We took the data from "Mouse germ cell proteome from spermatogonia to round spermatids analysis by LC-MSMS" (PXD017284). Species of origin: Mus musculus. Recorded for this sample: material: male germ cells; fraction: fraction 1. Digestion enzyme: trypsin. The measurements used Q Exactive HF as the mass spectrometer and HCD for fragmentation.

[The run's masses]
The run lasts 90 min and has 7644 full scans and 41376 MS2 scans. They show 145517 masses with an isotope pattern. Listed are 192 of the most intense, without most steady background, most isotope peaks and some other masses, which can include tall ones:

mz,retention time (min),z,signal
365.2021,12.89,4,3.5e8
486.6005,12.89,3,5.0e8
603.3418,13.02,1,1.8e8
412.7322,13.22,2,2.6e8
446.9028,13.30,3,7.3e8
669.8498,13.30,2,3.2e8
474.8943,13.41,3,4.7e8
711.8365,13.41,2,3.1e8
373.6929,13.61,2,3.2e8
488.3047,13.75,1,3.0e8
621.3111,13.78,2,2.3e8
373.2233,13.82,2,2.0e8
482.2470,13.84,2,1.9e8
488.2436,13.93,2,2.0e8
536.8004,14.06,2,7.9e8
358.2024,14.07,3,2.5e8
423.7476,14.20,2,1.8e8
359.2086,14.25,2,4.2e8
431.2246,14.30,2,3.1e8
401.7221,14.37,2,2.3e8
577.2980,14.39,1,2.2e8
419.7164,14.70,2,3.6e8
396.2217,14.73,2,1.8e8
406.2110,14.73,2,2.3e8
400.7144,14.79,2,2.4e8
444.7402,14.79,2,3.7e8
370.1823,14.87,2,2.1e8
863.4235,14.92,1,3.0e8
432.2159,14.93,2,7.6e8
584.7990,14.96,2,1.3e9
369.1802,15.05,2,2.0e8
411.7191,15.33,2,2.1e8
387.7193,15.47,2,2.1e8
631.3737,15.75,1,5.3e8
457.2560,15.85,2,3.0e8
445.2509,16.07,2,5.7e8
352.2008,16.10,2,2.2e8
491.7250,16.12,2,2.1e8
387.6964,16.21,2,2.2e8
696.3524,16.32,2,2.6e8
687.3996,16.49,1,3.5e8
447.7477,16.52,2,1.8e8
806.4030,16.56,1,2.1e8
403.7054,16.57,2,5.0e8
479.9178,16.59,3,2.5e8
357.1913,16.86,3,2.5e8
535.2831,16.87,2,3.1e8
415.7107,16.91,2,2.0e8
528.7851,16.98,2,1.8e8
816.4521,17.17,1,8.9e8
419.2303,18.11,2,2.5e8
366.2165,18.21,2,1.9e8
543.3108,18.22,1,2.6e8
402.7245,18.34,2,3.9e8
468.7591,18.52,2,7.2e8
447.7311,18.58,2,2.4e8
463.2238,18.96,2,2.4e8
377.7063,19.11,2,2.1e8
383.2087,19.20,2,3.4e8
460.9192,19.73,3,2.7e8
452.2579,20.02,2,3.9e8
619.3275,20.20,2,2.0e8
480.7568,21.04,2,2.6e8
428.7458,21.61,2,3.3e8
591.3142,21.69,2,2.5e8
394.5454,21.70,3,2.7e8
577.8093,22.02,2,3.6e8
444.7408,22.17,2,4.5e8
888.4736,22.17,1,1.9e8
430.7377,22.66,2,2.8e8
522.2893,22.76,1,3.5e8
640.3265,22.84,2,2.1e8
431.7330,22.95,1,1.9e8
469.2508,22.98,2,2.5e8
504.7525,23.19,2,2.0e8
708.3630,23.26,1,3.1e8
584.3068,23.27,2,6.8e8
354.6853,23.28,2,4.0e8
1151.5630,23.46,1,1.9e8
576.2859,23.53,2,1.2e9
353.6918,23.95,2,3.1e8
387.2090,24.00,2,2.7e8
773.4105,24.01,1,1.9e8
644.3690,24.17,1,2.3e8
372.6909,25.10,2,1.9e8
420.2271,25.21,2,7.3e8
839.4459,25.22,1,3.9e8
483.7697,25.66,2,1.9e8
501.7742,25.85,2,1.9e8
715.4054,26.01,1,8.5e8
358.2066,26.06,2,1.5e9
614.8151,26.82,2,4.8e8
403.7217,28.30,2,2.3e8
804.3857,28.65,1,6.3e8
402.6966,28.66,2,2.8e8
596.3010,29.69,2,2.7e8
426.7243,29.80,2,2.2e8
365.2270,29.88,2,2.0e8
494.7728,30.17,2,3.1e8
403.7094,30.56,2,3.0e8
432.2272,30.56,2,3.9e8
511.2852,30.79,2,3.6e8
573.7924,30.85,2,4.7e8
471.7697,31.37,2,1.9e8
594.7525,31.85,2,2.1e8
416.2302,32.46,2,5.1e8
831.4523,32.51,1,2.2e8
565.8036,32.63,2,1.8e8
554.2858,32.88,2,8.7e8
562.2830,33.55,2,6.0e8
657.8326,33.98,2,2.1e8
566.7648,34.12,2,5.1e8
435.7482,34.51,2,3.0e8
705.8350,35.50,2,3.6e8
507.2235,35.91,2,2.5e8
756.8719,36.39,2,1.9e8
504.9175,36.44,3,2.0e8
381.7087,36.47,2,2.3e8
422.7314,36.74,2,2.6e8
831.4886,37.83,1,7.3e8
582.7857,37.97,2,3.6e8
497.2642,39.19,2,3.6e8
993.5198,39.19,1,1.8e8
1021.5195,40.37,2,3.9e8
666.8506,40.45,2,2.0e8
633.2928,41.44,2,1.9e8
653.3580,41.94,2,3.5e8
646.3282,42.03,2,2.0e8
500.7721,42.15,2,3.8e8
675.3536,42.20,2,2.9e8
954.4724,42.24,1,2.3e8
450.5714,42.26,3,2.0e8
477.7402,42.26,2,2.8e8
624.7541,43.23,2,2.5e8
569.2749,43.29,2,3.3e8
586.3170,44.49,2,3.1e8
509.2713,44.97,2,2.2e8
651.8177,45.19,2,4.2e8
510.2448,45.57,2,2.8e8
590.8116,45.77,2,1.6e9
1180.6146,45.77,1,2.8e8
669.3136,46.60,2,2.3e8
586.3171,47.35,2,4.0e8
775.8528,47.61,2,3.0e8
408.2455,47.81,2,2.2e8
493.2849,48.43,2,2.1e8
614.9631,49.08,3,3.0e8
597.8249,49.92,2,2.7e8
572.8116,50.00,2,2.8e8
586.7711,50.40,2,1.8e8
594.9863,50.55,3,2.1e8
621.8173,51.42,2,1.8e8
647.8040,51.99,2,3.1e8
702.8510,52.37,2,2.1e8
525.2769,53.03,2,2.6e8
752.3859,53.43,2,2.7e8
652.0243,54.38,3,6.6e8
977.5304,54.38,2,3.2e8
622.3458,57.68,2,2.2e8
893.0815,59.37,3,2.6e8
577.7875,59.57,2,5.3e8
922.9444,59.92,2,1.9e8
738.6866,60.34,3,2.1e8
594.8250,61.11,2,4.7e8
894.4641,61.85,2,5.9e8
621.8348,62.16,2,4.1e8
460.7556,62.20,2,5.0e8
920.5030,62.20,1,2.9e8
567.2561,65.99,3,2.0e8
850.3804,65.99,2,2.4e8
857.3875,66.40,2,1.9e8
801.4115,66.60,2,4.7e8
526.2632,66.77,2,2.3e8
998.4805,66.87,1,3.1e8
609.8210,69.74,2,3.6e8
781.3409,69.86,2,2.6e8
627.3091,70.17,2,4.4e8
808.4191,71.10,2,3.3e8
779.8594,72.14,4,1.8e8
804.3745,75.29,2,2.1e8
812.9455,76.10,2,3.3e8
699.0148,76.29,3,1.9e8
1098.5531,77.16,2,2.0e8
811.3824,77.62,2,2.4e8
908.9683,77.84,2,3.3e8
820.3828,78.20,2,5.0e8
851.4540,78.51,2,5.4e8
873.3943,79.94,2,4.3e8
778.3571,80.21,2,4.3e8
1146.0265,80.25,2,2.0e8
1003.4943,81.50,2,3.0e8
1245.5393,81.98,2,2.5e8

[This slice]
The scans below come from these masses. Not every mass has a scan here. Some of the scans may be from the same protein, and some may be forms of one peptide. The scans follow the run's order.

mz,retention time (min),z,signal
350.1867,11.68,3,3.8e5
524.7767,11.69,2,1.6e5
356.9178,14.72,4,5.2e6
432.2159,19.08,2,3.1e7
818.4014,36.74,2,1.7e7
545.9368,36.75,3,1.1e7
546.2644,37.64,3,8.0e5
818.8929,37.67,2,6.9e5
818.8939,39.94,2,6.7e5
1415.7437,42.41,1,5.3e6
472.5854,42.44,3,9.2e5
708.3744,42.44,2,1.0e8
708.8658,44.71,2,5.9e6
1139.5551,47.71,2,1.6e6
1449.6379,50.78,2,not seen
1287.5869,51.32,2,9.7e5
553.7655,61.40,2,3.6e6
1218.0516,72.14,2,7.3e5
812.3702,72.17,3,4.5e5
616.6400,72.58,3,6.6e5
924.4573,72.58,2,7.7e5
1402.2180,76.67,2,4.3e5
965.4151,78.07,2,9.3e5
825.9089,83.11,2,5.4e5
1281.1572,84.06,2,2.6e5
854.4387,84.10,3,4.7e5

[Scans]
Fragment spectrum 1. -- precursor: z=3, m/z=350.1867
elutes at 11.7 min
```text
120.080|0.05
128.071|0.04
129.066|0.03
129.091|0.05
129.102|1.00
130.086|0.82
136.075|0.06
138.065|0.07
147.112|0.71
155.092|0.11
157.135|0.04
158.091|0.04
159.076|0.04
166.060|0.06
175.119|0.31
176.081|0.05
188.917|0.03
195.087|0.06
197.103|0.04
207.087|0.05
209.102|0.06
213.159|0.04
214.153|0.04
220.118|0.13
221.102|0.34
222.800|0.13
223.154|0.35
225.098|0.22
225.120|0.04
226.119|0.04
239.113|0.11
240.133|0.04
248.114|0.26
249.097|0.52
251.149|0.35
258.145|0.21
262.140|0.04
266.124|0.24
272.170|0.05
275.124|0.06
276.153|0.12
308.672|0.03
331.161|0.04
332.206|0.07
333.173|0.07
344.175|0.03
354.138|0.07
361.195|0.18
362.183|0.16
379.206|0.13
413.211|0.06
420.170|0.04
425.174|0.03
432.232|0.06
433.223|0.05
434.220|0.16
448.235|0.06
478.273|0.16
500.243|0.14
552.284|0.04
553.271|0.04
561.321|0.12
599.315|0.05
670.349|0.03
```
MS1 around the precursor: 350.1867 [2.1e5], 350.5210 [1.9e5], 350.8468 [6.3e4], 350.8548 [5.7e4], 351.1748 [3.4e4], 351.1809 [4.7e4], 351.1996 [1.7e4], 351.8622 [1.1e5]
Peaks accounted for:
129.102 → y1-H2O
130.086 → y1-NH3
147.112 → y1
197.103 → SH-CO internal
207.087 → SH-H2O internal
223.154 → HL-CO internal
225.098 → SH internal
248.114 → b2-H2O
249.097 → b2-NH3
251.149 → HL internal
258.145 → y2-H2O
266.124 → b2
276.153 → y2
354.138 → SHE internal
361.195 → b3-H2O
362.183 → b3-NH3
379.206 → b3
413.211 → y3
432.232 → b4-H2O
433.223 → b4-NH3
500.243 → y4
599.315 → y5
670.349 → y6
Possible identities:
- QHLAVSHEK | 90%
- HQLVHTGEK | 5%

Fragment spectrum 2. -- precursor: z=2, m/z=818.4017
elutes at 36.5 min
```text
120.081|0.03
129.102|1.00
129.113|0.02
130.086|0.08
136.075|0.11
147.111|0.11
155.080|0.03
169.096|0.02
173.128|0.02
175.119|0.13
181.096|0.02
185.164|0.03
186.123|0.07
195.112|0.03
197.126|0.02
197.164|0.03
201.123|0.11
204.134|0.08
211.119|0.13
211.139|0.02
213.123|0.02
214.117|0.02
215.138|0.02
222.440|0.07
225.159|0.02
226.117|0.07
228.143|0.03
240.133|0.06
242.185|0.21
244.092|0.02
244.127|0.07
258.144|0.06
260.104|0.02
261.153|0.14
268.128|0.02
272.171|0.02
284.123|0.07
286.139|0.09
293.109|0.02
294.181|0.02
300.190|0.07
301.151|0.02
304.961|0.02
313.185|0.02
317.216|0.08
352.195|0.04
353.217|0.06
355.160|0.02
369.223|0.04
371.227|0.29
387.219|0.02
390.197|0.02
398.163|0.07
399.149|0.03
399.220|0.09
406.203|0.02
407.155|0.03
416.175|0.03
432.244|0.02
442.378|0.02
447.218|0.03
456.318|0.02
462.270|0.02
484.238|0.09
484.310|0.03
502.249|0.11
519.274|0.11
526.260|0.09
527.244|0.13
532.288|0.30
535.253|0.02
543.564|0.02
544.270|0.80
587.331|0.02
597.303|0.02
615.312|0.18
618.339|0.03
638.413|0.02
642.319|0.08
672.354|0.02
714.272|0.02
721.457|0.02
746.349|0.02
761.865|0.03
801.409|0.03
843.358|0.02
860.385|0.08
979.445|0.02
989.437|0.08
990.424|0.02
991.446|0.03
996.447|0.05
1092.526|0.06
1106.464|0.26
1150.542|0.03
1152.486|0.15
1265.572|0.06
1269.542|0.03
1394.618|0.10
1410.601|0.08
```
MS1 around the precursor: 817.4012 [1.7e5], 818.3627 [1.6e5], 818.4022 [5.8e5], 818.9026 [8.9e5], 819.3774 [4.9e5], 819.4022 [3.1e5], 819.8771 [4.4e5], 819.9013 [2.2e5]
Peaks accounted for:
129.102 → y1-H2O
130.086 → y1-NH3
136.075 → imm. Y
147.111 → y1
155.080 → PG internal
169.096 → AP internal
225.159 → b2-NH3
226.117 → APG internal
240.133 → KE-H2O internal
242.185 → b2
244.092 → EN internal
244.127 → y2-NH3
258.144 → KE internal
261.153 → y2
284.123 → PGE internal
353.217 → b3-H2O
355.160 → APGE internal
371.227 → b3
390.197 → y3
398.163 → PGEN internal
407.155 → YEN internal
447.218 → y4
456.318 → a4
484.310 → b4
502.249 → b8-H2O 2+
526.260 → y5-H2O
527.244 → y5-NH3
544.270 → y5
597.303 → y6-H2O
615.312 → y6
746.349 → y7
761.865 → y13 2+
843.358 → y8-NH3
860.385 → y8
989.437 → y9
1092.526 → b9
1152.486 → y10
1265.572 → y11
1394.618 → y12
Possible identities:
- LKEIYENMAPGENK | 99%

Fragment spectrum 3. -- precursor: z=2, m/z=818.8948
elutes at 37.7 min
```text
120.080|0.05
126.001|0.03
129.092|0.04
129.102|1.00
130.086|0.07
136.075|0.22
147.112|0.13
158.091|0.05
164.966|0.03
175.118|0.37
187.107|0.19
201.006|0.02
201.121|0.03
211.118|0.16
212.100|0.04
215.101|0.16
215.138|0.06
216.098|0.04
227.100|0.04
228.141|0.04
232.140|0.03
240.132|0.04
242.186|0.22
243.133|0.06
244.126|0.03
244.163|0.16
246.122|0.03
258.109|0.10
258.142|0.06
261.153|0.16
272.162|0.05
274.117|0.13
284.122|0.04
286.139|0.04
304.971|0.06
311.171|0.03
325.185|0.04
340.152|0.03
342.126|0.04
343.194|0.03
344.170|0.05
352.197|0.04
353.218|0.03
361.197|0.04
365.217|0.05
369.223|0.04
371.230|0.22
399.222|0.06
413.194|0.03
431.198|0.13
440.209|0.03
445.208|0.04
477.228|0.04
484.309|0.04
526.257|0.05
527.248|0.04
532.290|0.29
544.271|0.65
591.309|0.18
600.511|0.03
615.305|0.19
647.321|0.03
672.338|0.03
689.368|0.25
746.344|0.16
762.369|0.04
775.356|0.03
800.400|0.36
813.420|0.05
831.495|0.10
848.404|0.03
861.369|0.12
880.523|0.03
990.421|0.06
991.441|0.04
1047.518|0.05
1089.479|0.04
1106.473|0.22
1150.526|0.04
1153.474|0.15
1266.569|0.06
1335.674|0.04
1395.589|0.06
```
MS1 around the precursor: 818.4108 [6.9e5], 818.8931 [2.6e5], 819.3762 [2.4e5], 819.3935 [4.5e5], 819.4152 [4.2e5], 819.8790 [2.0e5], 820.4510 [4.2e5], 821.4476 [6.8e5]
Relative to scan 2, the neutral mass is about 0.99 Da heavier. Shared peaks include that scan's b2, b3, b4, y1, y2, y5, y6 and y7. Moved by the same mass: that scan's y8 to 861.369, y9 to 990.421, y10 to 1153.474, y11 to 1266.569, y12 to 1395.589.
Peaks accounted for:
129.102 → y1-H2O
130.086 → y1-NH3
136.075 → imm. Y
147.112 → y1
242.186 → b2
244.126 → y2-NH3
261.153 → y2
284.122 → PGE internal
353.218 → b3-H2O
371.230 → b3
431.198 → y8 2+
484.309 → b4
526.257 → y5-H2O
527.248 → y5-NH3
544.271 → y5
615.305 → y6
746.344 → y7
762.369 → y13 2+
861.369 → y8
990.421 → y9
1153.474 → y10
1266.569 → y11
1395.589 → y12
Possible identities:
- LKEIYEN[+0.9840]MAPGENK | 99%

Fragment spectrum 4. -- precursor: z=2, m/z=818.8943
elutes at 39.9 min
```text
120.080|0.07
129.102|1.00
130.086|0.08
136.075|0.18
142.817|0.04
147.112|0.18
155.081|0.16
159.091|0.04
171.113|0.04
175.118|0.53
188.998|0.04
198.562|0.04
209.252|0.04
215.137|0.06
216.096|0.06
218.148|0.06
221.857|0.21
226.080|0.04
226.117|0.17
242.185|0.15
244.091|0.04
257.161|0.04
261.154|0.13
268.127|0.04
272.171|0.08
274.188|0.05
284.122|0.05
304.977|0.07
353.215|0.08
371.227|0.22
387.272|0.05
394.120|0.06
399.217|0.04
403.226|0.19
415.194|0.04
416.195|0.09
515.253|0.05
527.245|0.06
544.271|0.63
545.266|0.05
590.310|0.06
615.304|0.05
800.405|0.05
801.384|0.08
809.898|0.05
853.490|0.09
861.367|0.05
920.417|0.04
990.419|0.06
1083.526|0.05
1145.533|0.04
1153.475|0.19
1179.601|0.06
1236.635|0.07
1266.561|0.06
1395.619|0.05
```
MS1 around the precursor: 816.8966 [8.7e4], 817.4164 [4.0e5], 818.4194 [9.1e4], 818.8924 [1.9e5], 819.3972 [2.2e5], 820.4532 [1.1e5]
Same precursor as scan 3, but 2 min later. The peaks in common include that scan's y2, y5, y6, y8, y9, y10, y11 and y12.
Peaks accounted for:
129.102 → y1-H2O
130.086 → y1-NH3
136.075 → imm. Y
147.112 → y1
226.117 → APG internal
242.185 → b2
261.154 → y2
284.122 → PGE internal
353.215 → b3-H2O
371.227 → b3
527.245 → y5-NH3
544.271 → y5
615.304 → y6
809.898 → prec-H2O 2+
861.367 → y8
990.419 → y9
1153.475 → y10
1266.561 → y11
1395.619 → y12
Possible identities:
- LKEIYEN[+0.9840]MAPGENK | 90%

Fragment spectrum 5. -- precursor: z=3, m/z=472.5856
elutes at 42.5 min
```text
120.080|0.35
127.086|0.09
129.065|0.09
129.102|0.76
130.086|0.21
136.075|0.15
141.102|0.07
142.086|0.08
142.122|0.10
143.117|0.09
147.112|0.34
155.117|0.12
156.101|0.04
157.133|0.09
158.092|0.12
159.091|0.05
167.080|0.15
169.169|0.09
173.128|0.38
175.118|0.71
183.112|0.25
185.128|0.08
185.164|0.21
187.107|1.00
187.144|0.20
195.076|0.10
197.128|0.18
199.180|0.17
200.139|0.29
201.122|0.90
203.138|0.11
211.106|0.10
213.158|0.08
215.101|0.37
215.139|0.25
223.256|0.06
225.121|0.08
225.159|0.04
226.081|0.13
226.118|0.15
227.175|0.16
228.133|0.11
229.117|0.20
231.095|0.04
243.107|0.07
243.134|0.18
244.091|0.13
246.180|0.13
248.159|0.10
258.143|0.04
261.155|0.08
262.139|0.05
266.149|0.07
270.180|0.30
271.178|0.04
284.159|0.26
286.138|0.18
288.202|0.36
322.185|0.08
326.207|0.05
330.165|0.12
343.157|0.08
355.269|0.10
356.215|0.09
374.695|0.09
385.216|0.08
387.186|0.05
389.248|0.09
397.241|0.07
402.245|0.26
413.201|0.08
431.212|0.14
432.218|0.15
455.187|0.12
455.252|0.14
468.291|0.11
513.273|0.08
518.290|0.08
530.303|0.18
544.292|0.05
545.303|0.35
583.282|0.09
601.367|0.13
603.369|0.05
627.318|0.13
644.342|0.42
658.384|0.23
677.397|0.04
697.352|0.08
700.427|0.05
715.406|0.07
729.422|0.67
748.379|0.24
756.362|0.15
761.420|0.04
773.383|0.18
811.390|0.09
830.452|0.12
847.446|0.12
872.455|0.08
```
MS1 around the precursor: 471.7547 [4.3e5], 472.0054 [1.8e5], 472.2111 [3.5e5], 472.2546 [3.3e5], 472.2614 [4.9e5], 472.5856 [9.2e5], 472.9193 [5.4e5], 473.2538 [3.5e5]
Peaks accounted for:
158.092 → y1-NH3
175.118 → y1
187.144 → a2
197.128 → b2-H2O
215.139 → b2
271.178 → y2-NH3
284.159 → b3-H2O
288.202 → y2
330.165 → SLE internal
343.157 → VEN internal
385.216 → y3-NH3
397.241 → b4-H2O
402.245 → y3
431.212 → TSLE internal
513.273 → y4-NH3
530.303 → y4
544.292 → b5
627.318 → y5-NH3
644.342 → y5
756.362 → y6-NH3
773.383 → y6
872.455 → y7
Possible identities:
- ITSLEVENQNLR | 99%

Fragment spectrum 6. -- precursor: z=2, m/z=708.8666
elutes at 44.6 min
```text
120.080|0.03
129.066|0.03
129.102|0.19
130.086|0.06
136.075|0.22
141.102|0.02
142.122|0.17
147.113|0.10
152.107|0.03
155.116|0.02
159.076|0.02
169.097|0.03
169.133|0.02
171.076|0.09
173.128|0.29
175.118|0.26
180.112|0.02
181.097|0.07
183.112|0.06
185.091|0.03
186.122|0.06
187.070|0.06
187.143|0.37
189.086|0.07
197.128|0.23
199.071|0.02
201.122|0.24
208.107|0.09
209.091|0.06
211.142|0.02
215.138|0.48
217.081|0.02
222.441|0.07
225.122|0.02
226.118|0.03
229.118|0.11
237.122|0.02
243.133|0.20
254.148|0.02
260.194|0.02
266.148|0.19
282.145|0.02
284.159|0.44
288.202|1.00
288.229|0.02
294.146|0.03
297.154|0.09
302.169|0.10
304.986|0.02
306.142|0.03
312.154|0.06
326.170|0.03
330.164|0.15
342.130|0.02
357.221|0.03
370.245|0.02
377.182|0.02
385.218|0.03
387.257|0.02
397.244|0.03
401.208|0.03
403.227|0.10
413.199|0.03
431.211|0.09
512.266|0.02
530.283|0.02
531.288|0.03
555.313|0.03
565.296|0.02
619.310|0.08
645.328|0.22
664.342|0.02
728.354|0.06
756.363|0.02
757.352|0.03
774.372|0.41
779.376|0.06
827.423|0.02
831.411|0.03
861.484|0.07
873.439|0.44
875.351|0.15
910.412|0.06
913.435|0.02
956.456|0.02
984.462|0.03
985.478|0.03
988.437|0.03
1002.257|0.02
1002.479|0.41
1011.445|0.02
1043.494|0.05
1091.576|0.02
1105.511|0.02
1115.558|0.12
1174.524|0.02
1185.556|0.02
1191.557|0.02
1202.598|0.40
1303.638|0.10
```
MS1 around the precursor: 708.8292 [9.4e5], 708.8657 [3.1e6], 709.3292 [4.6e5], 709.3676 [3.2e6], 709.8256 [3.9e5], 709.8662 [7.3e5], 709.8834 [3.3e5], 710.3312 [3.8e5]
Relative to scan 5, the neutral mass is about 0.98 Da heavier. Shared peaks include scan 5's b2, y1 and y2. Shifted by that mass: that scan's y3 to 403.227, y4 to 531.288, y5 to 645.328, y6 to 774.372, y7 to 873.439.
Peaks accounted for:
171.076 → TS-H2O internal
173.128 → SL-CO internal
175.118 → y1
183.112 → SL-H2O internal
187.143 → a2
189.086 → TS internal
197.128 → b2-H2O
201.122 → SL internal
215.138 → b2
225.122 → LE-H2O internal
229.118 → EV internal
243.133 → LE internal
284.159 → b3-H2O
288.202 → y2
302.169 → b3
312.154 → SLE-H2O internal
330.164 → SLE internal
385.218 → y3-H2O
397.244 → b4-H2O
403.227 → y3
431.211 → TSLE internal
531.288 → y4
645.328 → y5
756.363 → y6-H2O
774.372 → y6
873.439 → y7
984.462 → y8-H2O
1002.479 → y8
1115.558 → y9
1202.598 → y10
1303.638 → y11
Possible identities:
- ITSLEVENQN[+0.9840]LR | 99%

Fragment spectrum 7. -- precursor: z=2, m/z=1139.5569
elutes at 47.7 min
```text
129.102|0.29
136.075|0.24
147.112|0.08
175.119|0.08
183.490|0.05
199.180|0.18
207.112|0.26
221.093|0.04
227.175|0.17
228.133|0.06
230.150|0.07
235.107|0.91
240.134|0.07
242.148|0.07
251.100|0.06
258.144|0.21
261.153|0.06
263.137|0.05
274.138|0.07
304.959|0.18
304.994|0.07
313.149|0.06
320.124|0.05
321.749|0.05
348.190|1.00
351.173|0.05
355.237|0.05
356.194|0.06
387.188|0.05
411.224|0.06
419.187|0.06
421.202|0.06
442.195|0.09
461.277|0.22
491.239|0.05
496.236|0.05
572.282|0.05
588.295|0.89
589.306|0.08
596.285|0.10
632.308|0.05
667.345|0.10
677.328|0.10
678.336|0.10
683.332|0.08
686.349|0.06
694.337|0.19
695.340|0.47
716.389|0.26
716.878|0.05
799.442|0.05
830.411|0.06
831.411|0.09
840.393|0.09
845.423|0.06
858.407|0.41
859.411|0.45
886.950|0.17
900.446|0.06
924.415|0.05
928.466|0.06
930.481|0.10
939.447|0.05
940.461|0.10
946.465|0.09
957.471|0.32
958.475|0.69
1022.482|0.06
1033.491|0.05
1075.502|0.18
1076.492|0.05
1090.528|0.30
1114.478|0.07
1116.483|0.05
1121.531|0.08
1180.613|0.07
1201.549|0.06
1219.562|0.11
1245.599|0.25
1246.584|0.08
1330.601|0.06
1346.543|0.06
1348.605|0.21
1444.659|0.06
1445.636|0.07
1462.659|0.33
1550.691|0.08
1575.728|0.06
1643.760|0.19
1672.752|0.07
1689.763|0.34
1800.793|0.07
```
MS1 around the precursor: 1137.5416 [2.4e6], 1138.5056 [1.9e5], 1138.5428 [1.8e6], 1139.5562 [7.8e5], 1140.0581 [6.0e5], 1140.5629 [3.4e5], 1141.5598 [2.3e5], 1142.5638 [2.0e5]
Peaks accounted for:
129.102 → y1-H2O
136.075 → imm. Y
147.112 → y1
199.180 → LL-CO internal
207.112 → a2
227.175 → LL internal
228.133 → NL internal
235.107 → b2
242.148 → LQ internal
258.144 → y2-H2O
313.149 → PSQ internal
348.190 → b3
387.188 → y3-NH3
461.277 → b4
491.239 → y4
588.295 → y5
686.349 → b6-NH3
716.389 → y6
799.442 → b7-NH3
845.423 → y7
928.466 → y8-H2O
930.481 → b8
946.465 → y8
957.471 → y17-NH3 2+
1033.491 → y9
1090.528 → y10
1201.549 → y11-H2O
1219.562 → y11
1245.599 → b11
1330.601 → y12-H2O
1348.605 → y12
1444.659 → y13-H2O
1445.636 → y13-NH3
1462.659 → y13
1575.728 → y14
1672.752 → y15-NH3
1689.763 → y15
1800.793 → y16-NH3
Possible identities:
- AYLLQNLNEEGSTEKPSQEK | 99%

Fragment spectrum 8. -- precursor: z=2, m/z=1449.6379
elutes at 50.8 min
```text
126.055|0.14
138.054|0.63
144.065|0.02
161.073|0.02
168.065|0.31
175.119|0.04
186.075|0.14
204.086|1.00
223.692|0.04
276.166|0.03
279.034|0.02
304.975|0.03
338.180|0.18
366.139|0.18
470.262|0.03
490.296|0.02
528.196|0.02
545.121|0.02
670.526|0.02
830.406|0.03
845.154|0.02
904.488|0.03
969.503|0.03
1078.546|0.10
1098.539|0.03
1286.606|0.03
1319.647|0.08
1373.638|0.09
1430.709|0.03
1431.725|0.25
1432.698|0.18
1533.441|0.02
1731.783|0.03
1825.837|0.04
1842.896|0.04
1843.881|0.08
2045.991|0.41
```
Peaks accounted for:
138.054 → oxonium HexNAc fragment
144.065 → oxonium HexNAc fragment
168.065 → oxonium HexNAc-2H2O
175.119 → y1
186.075 → oxonium HexNAc-H2O
204.086 → oxonium HexNAc
276.166 → y2
366.139 → oxonium HexHexNAc
470.262 → b4
490.296 → y4
528.196 → oxonium Hex2HexNAc
969.503 → y9
1098.539 → y10
1286.606 → y12
1373.638 → y13
1842.896 → Y0
2045.991 → Y1
Possible identities:
- LEN[+1054.3700]LSSTESGYTATLTR isolated at M+1 | 90%

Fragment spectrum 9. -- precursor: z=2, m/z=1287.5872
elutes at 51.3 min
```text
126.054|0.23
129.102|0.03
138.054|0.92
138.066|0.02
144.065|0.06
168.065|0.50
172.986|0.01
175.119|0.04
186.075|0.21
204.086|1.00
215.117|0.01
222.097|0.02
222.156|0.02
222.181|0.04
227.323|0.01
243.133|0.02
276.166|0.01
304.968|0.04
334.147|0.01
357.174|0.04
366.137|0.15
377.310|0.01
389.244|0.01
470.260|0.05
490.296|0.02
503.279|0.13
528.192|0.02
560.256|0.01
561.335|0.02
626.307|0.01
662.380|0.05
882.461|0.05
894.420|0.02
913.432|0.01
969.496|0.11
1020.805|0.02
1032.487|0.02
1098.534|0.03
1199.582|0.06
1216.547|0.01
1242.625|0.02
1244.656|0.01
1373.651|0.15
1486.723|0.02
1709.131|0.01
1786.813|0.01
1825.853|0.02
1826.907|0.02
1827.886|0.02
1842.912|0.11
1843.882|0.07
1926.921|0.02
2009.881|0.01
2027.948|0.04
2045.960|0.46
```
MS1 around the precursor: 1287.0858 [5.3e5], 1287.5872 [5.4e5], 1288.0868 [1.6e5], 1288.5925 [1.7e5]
Peaks accounted for:
138.054 → oxonium HexNAc fragment
144.065 → oxonium HexNAc fragment
168.065 → oxonium HexNAc-2H2O
175.119 → y1
186.075 → oxonium HexNAc-H2O
204.086 → oxonium HexNAc
243.133 → b2
276.166 → y2
357.174 → b3
366.137 → oxonium HexHexNAc
389.244 → y3
470.260 → b4
490.296 → y4
528.192 → oxonium Hex2HexNAc
561.335 → y5
626.307 → b6-H2O
662.380 → y6
882.461 → y8
969.496 → y9
1098.534 → y10
1199.582 → y11
1373.651 → y13
1486.723 → y14
1842.912 → Y0
2045.960 → Y1
Possible identities:
- LEN[+730.2644]LSSTESGYTATLTR isolated at M+1 | 90%

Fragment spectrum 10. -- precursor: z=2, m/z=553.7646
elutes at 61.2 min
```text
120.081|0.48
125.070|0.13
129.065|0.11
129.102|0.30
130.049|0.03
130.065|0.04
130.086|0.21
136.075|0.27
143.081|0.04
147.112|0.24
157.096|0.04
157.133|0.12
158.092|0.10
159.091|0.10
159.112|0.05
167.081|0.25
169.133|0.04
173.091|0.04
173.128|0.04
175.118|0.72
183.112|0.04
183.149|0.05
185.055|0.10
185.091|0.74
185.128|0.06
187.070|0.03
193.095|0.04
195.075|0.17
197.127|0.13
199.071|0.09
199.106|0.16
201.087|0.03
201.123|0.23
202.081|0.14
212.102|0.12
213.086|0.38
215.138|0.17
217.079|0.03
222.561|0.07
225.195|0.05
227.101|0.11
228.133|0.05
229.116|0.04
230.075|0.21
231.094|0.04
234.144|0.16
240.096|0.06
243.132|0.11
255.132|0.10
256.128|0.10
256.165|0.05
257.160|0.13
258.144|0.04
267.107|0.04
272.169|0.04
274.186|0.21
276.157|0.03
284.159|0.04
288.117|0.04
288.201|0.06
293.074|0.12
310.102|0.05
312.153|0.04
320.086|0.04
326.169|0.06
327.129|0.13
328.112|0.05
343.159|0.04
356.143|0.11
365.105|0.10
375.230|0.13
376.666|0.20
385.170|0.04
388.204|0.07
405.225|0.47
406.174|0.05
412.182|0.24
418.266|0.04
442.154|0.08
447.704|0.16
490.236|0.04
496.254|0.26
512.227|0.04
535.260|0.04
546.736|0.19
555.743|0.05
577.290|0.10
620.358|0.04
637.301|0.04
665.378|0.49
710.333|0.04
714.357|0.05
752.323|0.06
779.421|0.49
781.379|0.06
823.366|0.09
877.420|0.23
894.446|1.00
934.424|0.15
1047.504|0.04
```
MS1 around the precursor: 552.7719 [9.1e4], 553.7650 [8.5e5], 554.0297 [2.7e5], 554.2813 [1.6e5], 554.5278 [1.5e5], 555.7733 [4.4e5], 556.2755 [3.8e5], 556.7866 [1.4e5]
Peaks accounted for:
120.081 → imm. F
158.092 → y1-NH3
175.118 → y1
185.091 → a2
195.075 → b2-H2O
202.081 → N[+0.9840]N-CO internal
213.086 → b2
228.133 → NL internal
230.075 → N[+0.9840]N internal
257.160 → y2-NH3
274.186 → y2
310.102 → b3-H2O
327.129 → PN[+0.9840]N internal
328.112 → b3
343.159 → N[+0.9840]NL internal
388.204 → y3-NH3
405.225 → y3
442.154 → b4
496.254 → y8 2+
665.378 → y5
779.421 → y6
877.420 → y7-NH3
894.446 → y7
Possible identities:
- DPN[+0.9840]NLFMVR | 98%

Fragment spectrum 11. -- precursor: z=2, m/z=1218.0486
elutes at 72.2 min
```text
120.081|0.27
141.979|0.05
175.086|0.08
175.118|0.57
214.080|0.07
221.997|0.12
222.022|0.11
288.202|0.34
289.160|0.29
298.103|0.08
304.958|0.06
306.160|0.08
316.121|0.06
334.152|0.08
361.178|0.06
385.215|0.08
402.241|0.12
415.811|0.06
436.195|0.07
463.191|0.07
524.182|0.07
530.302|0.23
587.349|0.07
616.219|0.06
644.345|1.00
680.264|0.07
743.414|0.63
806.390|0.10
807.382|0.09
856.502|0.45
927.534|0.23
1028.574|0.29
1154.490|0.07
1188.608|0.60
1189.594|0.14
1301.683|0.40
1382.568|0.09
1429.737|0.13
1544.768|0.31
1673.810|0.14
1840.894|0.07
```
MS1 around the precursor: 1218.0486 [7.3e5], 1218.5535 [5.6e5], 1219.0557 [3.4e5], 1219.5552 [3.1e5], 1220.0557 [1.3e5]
Peaks accounted for:
175.118 → y1
289.160 → y2
298.103 → b3-H2O
385.215 → y3-NH3
402.241 → y3
530.302 → y4
616.219 → b7-H2O
644.345 → y5
743.414 → y6
856.502 → y7
927.534 → y8
1028.574 → y9
1188.608 → y10
1301.683 → y11
1429.737 → y12
1544.768 → y13
1673.810 → y14
Possible identities:
- EGESSGSQEDQLC[+57.0215]TALVNQLNR | 99%

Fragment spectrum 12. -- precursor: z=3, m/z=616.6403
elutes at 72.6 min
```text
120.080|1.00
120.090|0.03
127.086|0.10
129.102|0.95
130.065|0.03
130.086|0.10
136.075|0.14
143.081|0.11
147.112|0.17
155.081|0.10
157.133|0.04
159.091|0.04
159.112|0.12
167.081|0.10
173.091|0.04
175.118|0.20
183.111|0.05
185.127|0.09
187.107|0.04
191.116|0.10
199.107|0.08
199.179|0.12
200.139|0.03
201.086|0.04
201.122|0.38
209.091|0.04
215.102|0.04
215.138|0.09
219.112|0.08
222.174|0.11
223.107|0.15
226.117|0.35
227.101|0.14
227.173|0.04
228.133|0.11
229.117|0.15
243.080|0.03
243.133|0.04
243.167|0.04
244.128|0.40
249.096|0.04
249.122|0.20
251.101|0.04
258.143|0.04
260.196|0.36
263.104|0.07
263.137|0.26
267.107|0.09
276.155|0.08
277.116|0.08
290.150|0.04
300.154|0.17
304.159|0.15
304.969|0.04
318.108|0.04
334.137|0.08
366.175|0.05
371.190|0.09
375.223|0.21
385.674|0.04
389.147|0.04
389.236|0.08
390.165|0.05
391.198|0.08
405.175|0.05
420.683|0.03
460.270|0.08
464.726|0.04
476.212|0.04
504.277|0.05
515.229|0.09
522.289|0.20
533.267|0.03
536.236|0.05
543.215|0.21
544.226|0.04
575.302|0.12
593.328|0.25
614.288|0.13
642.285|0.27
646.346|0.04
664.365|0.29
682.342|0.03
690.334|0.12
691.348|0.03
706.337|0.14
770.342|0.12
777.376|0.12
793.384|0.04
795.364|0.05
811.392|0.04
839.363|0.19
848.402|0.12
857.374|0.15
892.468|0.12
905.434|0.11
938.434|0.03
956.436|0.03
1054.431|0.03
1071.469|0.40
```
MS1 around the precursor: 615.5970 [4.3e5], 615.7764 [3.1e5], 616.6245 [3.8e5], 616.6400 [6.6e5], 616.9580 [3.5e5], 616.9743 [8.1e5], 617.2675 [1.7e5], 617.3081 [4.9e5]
Peaks accounted for:
120.080 → imm. F
243.167 → y2-NH3
249.122 → a2
260.196 → y2
263.104 → b4-H2O 2+
277.116 → b2
290.150 → AAF internal
300.154 → DIA internal
334.137 → AFD internal
366.175 → EHV internal
371.190 → DIAA internal
375.223 → y3
385.674 → b6 2+
391.198 → FDK internal
405.175 → AAFD internal
420.683 → b7-NH3 2+
504.277 → y4-H2O
522.289 → y4
536.236 → b9 2+
543.215 → b4
593.328 → y5
614.288 → a5
642.285 → b5
646.346 → y6-H2O
664.365 → y6
770.342 → b6
839.363 → b7-H2O
857.374 → b7
892.468 → y8
938.434 → b8-H2O
956.436 → b8
1054.431 → b9-NH3
1071.469 → b9
Possible identities:
- FEEHVQSVDIAAFDKI | 99%

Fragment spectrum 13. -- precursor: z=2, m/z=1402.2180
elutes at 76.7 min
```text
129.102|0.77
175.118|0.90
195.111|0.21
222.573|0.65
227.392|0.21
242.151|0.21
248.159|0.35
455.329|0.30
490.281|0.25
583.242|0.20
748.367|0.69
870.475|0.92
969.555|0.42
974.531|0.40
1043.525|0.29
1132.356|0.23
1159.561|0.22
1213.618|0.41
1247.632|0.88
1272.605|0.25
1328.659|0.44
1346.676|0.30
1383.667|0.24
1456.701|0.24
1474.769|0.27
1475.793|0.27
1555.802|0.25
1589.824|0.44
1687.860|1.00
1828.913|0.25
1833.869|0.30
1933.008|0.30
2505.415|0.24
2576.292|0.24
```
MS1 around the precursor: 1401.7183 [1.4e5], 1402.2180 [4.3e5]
Peaks accounted for:
129.102 → y1-H2O
242.151 → LQ internal
248.159 → y2
490.281 → y4
748.367 → y6
870.475 → b7
969.555 → b8
974.531 → y8
1213.618 → b10
1247.632 → y11
1272.605 → y22-NH3 2+
1328.659 → b11
1346.676 → y12
1474.769 → y13
1555.802 → b13
1589.824 → y14
1687.860 → y15-NH3
1828.913 → b16
1833.869 → y16
Possible identities:
- KLQIQC[+57.0215]VVEDDKVGTDLLEEEITK isolated at M+1 | 90%

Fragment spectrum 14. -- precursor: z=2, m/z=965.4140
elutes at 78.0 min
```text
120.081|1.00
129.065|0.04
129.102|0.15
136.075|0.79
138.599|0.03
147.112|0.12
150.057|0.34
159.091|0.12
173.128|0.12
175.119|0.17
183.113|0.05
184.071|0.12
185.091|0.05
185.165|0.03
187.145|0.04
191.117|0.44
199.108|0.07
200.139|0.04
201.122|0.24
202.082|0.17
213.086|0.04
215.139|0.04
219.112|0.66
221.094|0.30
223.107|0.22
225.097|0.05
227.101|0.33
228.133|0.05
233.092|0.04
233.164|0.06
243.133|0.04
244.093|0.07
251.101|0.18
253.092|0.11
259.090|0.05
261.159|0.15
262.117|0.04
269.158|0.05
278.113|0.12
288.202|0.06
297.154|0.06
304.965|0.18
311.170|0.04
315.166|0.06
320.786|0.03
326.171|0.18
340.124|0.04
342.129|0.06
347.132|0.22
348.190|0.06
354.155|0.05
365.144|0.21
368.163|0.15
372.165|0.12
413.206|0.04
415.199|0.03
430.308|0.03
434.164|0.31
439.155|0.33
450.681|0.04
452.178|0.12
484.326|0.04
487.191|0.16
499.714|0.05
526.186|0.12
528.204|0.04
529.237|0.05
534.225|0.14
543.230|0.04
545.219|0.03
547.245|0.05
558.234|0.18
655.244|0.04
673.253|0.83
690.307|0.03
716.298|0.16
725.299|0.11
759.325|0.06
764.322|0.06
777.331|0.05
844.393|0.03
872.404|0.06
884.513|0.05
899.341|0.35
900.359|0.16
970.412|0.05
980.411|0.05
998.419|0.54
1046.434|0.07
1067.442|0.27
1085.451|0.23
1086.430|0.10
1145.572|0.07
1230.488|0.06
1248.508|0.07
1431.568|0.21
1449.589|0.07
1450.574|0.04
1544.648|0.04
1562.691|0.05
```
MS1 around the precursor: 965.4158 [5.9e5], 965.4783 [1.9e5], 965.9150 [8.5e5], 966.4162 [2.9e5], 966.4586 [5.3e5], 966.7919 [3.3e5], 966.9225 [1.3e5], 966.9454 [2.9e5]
Peaks accounted for:
120.081 → imm. F
136.075 → imm. Y
150.057 → y1
173.128 → SI-CO internal
183.113 → SI-H2O internal
184.071 → NS-H2O internal
185.091 → DP-CO internal
191.117 → FA-CO internal
199.108 → PE-CO internal
201.122 → SI internal
202.082 → NS internal
213.086 → DP internal
219.112 → FA internal
221.094 → y2
223.107 → SY-CO internal
225.097 → SH internal
227.101 → PE internal
233.092 → SY-H2O internal
233.164 → IF-CO internal
251.101 → SY internal
253.092 → HD internal
261.159 → IF internal
278.113 → YN internal
297.154 → NSI-H2O internal
315.166 → NSI internal
326.171 → PEV internal
340.124 → SHD internal
342.129 → DPE internal
347.132 → SYN-H2O internal
348.190 → SIF internal
354.155 → b3-H2O
365.144 → SYN internal
368.163 → y3
372.165 → b3
439.155 → HDAD internal
452.178 → SYNS internal
487.191 → b4
499.714 → b9 2+
534.225 → b10-H2O 2+
543.230 → b10 2+
558.234 → b5
655.244 → b6-H2O
673.253 → b6
690.307 → PEVSYN internal
716.298 → b13-H2O 2+
725.299 → b13 2+
899.341 → b8
980.411 → b9-H2O
998.419 → b9
1067.442 → b10-H2O
1085.451 → b10
1230.488 → b11-H2O
1248.508 → b11
1431.568 → b13-H2O
1449.589 → b13
1544.648 → b14-H2O
1562.691 → b14
Possible identities:
- FSHDADPEVSYNSIFAM | 99%

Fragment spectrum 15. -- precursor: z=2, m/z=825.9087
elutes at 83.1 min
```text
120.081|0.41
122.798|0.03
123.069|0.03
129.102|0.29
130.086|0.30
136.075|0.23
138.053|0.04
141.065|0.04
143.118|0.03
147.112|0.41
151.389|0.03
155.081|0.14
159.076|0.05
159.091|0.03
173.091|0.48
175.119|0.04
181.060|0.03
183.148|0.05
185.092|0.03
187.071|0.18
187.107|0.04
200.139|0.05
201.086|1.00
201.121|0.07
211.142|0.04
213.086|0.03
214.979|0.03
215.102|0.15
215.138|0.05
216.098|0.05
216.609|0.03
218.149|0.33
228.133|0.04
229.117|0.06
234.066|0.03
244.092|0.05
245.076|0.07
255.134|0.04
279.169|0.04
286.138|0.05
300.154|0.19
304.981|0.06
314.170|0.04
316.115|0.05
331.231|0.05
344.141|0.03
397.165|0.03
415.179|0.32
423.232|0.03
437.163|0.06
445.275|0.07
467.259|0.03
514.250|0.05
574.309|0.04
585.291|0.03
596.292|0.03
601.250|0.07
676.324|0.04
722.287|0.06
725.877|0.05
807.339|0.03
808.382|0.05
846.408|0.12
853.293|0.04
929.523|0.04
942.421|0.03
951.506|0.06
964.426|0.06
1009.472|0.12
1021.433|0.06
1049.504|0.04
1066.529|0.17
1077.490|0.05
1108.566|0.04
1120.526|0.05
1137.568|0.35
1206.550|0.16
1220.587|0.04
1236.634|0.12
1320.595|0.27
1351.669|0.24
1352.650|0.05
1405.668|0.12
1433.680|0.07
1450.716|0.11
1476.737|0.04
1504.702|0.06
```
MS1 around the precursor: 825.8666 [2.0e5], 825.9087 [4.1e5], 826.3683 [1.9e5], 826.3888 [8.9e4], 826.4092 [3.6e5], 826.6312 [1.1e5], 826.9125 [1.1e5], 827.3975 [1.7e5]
Peaks accounted for:
129.102 → y1-H2O
130.086 → y1-NH3
147.112 → y1
173.091 → a2
187.107 → VD-CO internal
200.139 → y2-H2O
201.086 → b2
201.121 → y2-NH3
215.102 → VD internal
216.098 → EN-CO internal
218.149 → y2
228.133 → NL internal
229.117 → EV internal
244.092 → EN internal
286.138 → DVA internal
300.154 → b3
314.170 → VDV internal
331.231 → y3
344.141 → EVD internal
397.165 → b4-H2O
415.179 → b4
437.163 → VAD[+21.9819]E internal
445.275 → y4
514.250 → b5
574.309 → y5
585.291 → b6
676.324 → y12 2+
722.287 → b7
725.877 → y13 2+
929.523 → y8
964.426 → b9
1049.504 → y9-NH3
1066.529 → y9
1077.490 → b10
1120.526 → y10-NH3
1137.568 → y10
1206.550 → b11
1236.634 → y11
1320.595 → b12
1351.669 → y12
1405.668 → a13
1433.680 → b13
1450.716 → y13
1504.702 → b14
Possible identities:
- AEVDVADELLENLAK and a sodium ion in place of a proton (+21.982 Da), position not fixed by the fragments | 90%

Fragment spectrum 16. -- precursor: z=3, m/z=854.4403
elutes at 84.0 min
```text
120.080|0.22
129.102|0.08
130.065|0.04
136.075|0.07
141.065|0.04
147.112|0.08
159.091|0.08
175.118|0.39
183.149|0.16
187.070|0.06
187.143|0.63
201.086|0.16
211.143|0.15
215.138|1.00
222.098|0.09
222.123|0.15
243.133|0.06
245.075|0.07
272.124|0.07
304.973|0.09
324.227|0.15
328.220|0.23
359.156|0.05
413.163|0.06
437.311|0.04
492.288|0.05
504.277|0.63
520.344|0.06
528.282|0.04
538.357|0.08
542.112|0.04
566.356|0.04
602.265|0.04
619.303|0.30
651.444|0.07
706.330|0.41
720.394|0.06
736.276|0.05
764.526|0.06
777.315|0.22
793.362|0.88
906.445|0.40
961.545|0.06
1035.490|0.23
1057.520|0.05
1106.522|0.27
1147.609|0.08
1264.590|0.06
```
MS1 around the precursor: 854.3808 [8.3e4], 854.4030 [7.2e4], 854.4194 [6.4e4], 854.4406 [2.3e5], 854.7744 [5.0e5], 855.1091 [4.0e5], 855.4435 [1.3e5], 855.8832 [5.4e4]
Peaks accounted for:
175.118 → y1
183.149 → LP-CO internal
187.143 → a2
201.086 → AE internal
211.143 → LP internal
215.138 → b2
243.133 → LE internal
272.124 → AAE internal
324.227 → LLP internal
328.220 → b3
359.156 → ESAA internal
437.311 → LLPL internal
504.277 → y4
520.344 → b5-H2O
538.357 → b5
602.265 → y5-NH3
619.303 → y5
651.444 → b6
706.330 → y6
764.526 → b7
793.362 → y7
906.445 → y8
1035.490 → y9
1106.522 → y10
1264.590 → y12
Possible identities:
- TLLPLLLESSTESAAEISSN[+0.9840]SLER | 99%

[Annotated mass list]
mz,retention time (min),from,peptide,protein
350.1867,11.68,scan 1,QHLAVSHEK,Ubr4
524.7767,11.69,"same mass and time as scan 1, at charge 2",QHLAVSHEK,Ubr4
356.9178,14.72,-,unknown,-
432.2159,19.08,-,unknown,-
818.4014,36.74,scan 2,LKEIYENMAPGENK,Psmd2
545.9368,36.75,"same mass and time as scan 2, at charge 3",LKEIYENMAPGENK,Psmd2
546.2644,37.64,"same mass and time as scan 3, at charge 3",LKEIYEN[+0.9840]MAPGENK,Psmd2
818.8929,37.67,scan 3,LKEIYEN[+0.9840]MAPGENK,Psmd2
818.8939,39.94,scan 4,LKEIYEN[+0.9840]MAPGENK,Psmd2
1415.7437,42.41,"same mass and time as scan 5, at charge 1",ITSLEVENQNLR,Eef1d
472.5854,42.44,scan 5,ITSLEVENQNLR,Eef1d
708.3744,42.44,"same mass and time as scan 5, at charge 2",ITSLEVENQNLR,Eef1d
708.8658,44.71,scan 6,ITSLEVENQN[+0.9840]LR,Eef1d
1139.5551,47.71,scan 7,AYLLQNLNEEGSTEKPSQEK,Ubr4
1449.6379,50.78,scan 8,LEN[+1054.3700]LSSTESGYTATLTR isolated at M+1,Gaa
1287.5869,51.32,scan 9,LEN[+730.2644]LSSTESGYTATLTR isolated at M+1,Gaa
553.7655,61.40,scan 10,DPN[+0.9840]NLFMVR,Psmd2
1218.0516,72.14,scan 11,EGESSGSQEDQLC[+57.0215]TALVNQLNR,Ubr4
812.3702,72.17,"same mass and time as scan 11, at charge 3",EGESSGSQEDQLC[+57.0215]TALVNQLNR,Ubr4
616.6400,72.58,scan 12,FEEHVQSVDIAAFDKI,Eef1d
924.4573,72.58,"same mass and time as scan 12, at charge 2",FEEHVQSVDIAAFDKI,Eef1d
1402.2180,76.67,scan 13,KLQIQC[+57.0215]VVEDDKVGTDLLEEEITK isolated at M+1,Eef1d
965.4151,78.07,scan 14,FSHDADPEVSYNSIFAM,Psmd2
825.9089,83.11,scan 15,AEVDVADELLENLAK with a sodium ion in place of a proton (+21.982 Da); the site is not settled,Get4
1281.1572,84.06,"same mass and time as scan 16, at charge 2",TLLPLLLESSTESAAEISSN[+0.9840]SLER,Ubr4
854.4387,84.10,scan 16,TLLPLLLESSTESAAEISSN[+0.9840]SLER,Ubr4

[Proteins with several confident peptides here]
- Scans 1, 7, 11 and 16: 4 peptides of E3 ubiquitin-protein ligase UBR4 (Ubr4, A2AN08). These scans cover residues 1174-1193, 1312-1335, 1908-1916 and 3377-3398 of its 5180 residues.
- Scans 2, 3, 4, 10 and 14: 3 peptides of 26S proteasome non-ATPase regulatory subunit 2 (Psmd2, Q8VDM4). These scans cover residues 106-119, 713-729 and 755-763 of its 908 residues.
- Scans 5, 6, 12 and 13: 3 peptides of Elongation factor 1-delta (Eef1d, P57776). These scans cover residues 84-95 and 242-281 of its 281 residues.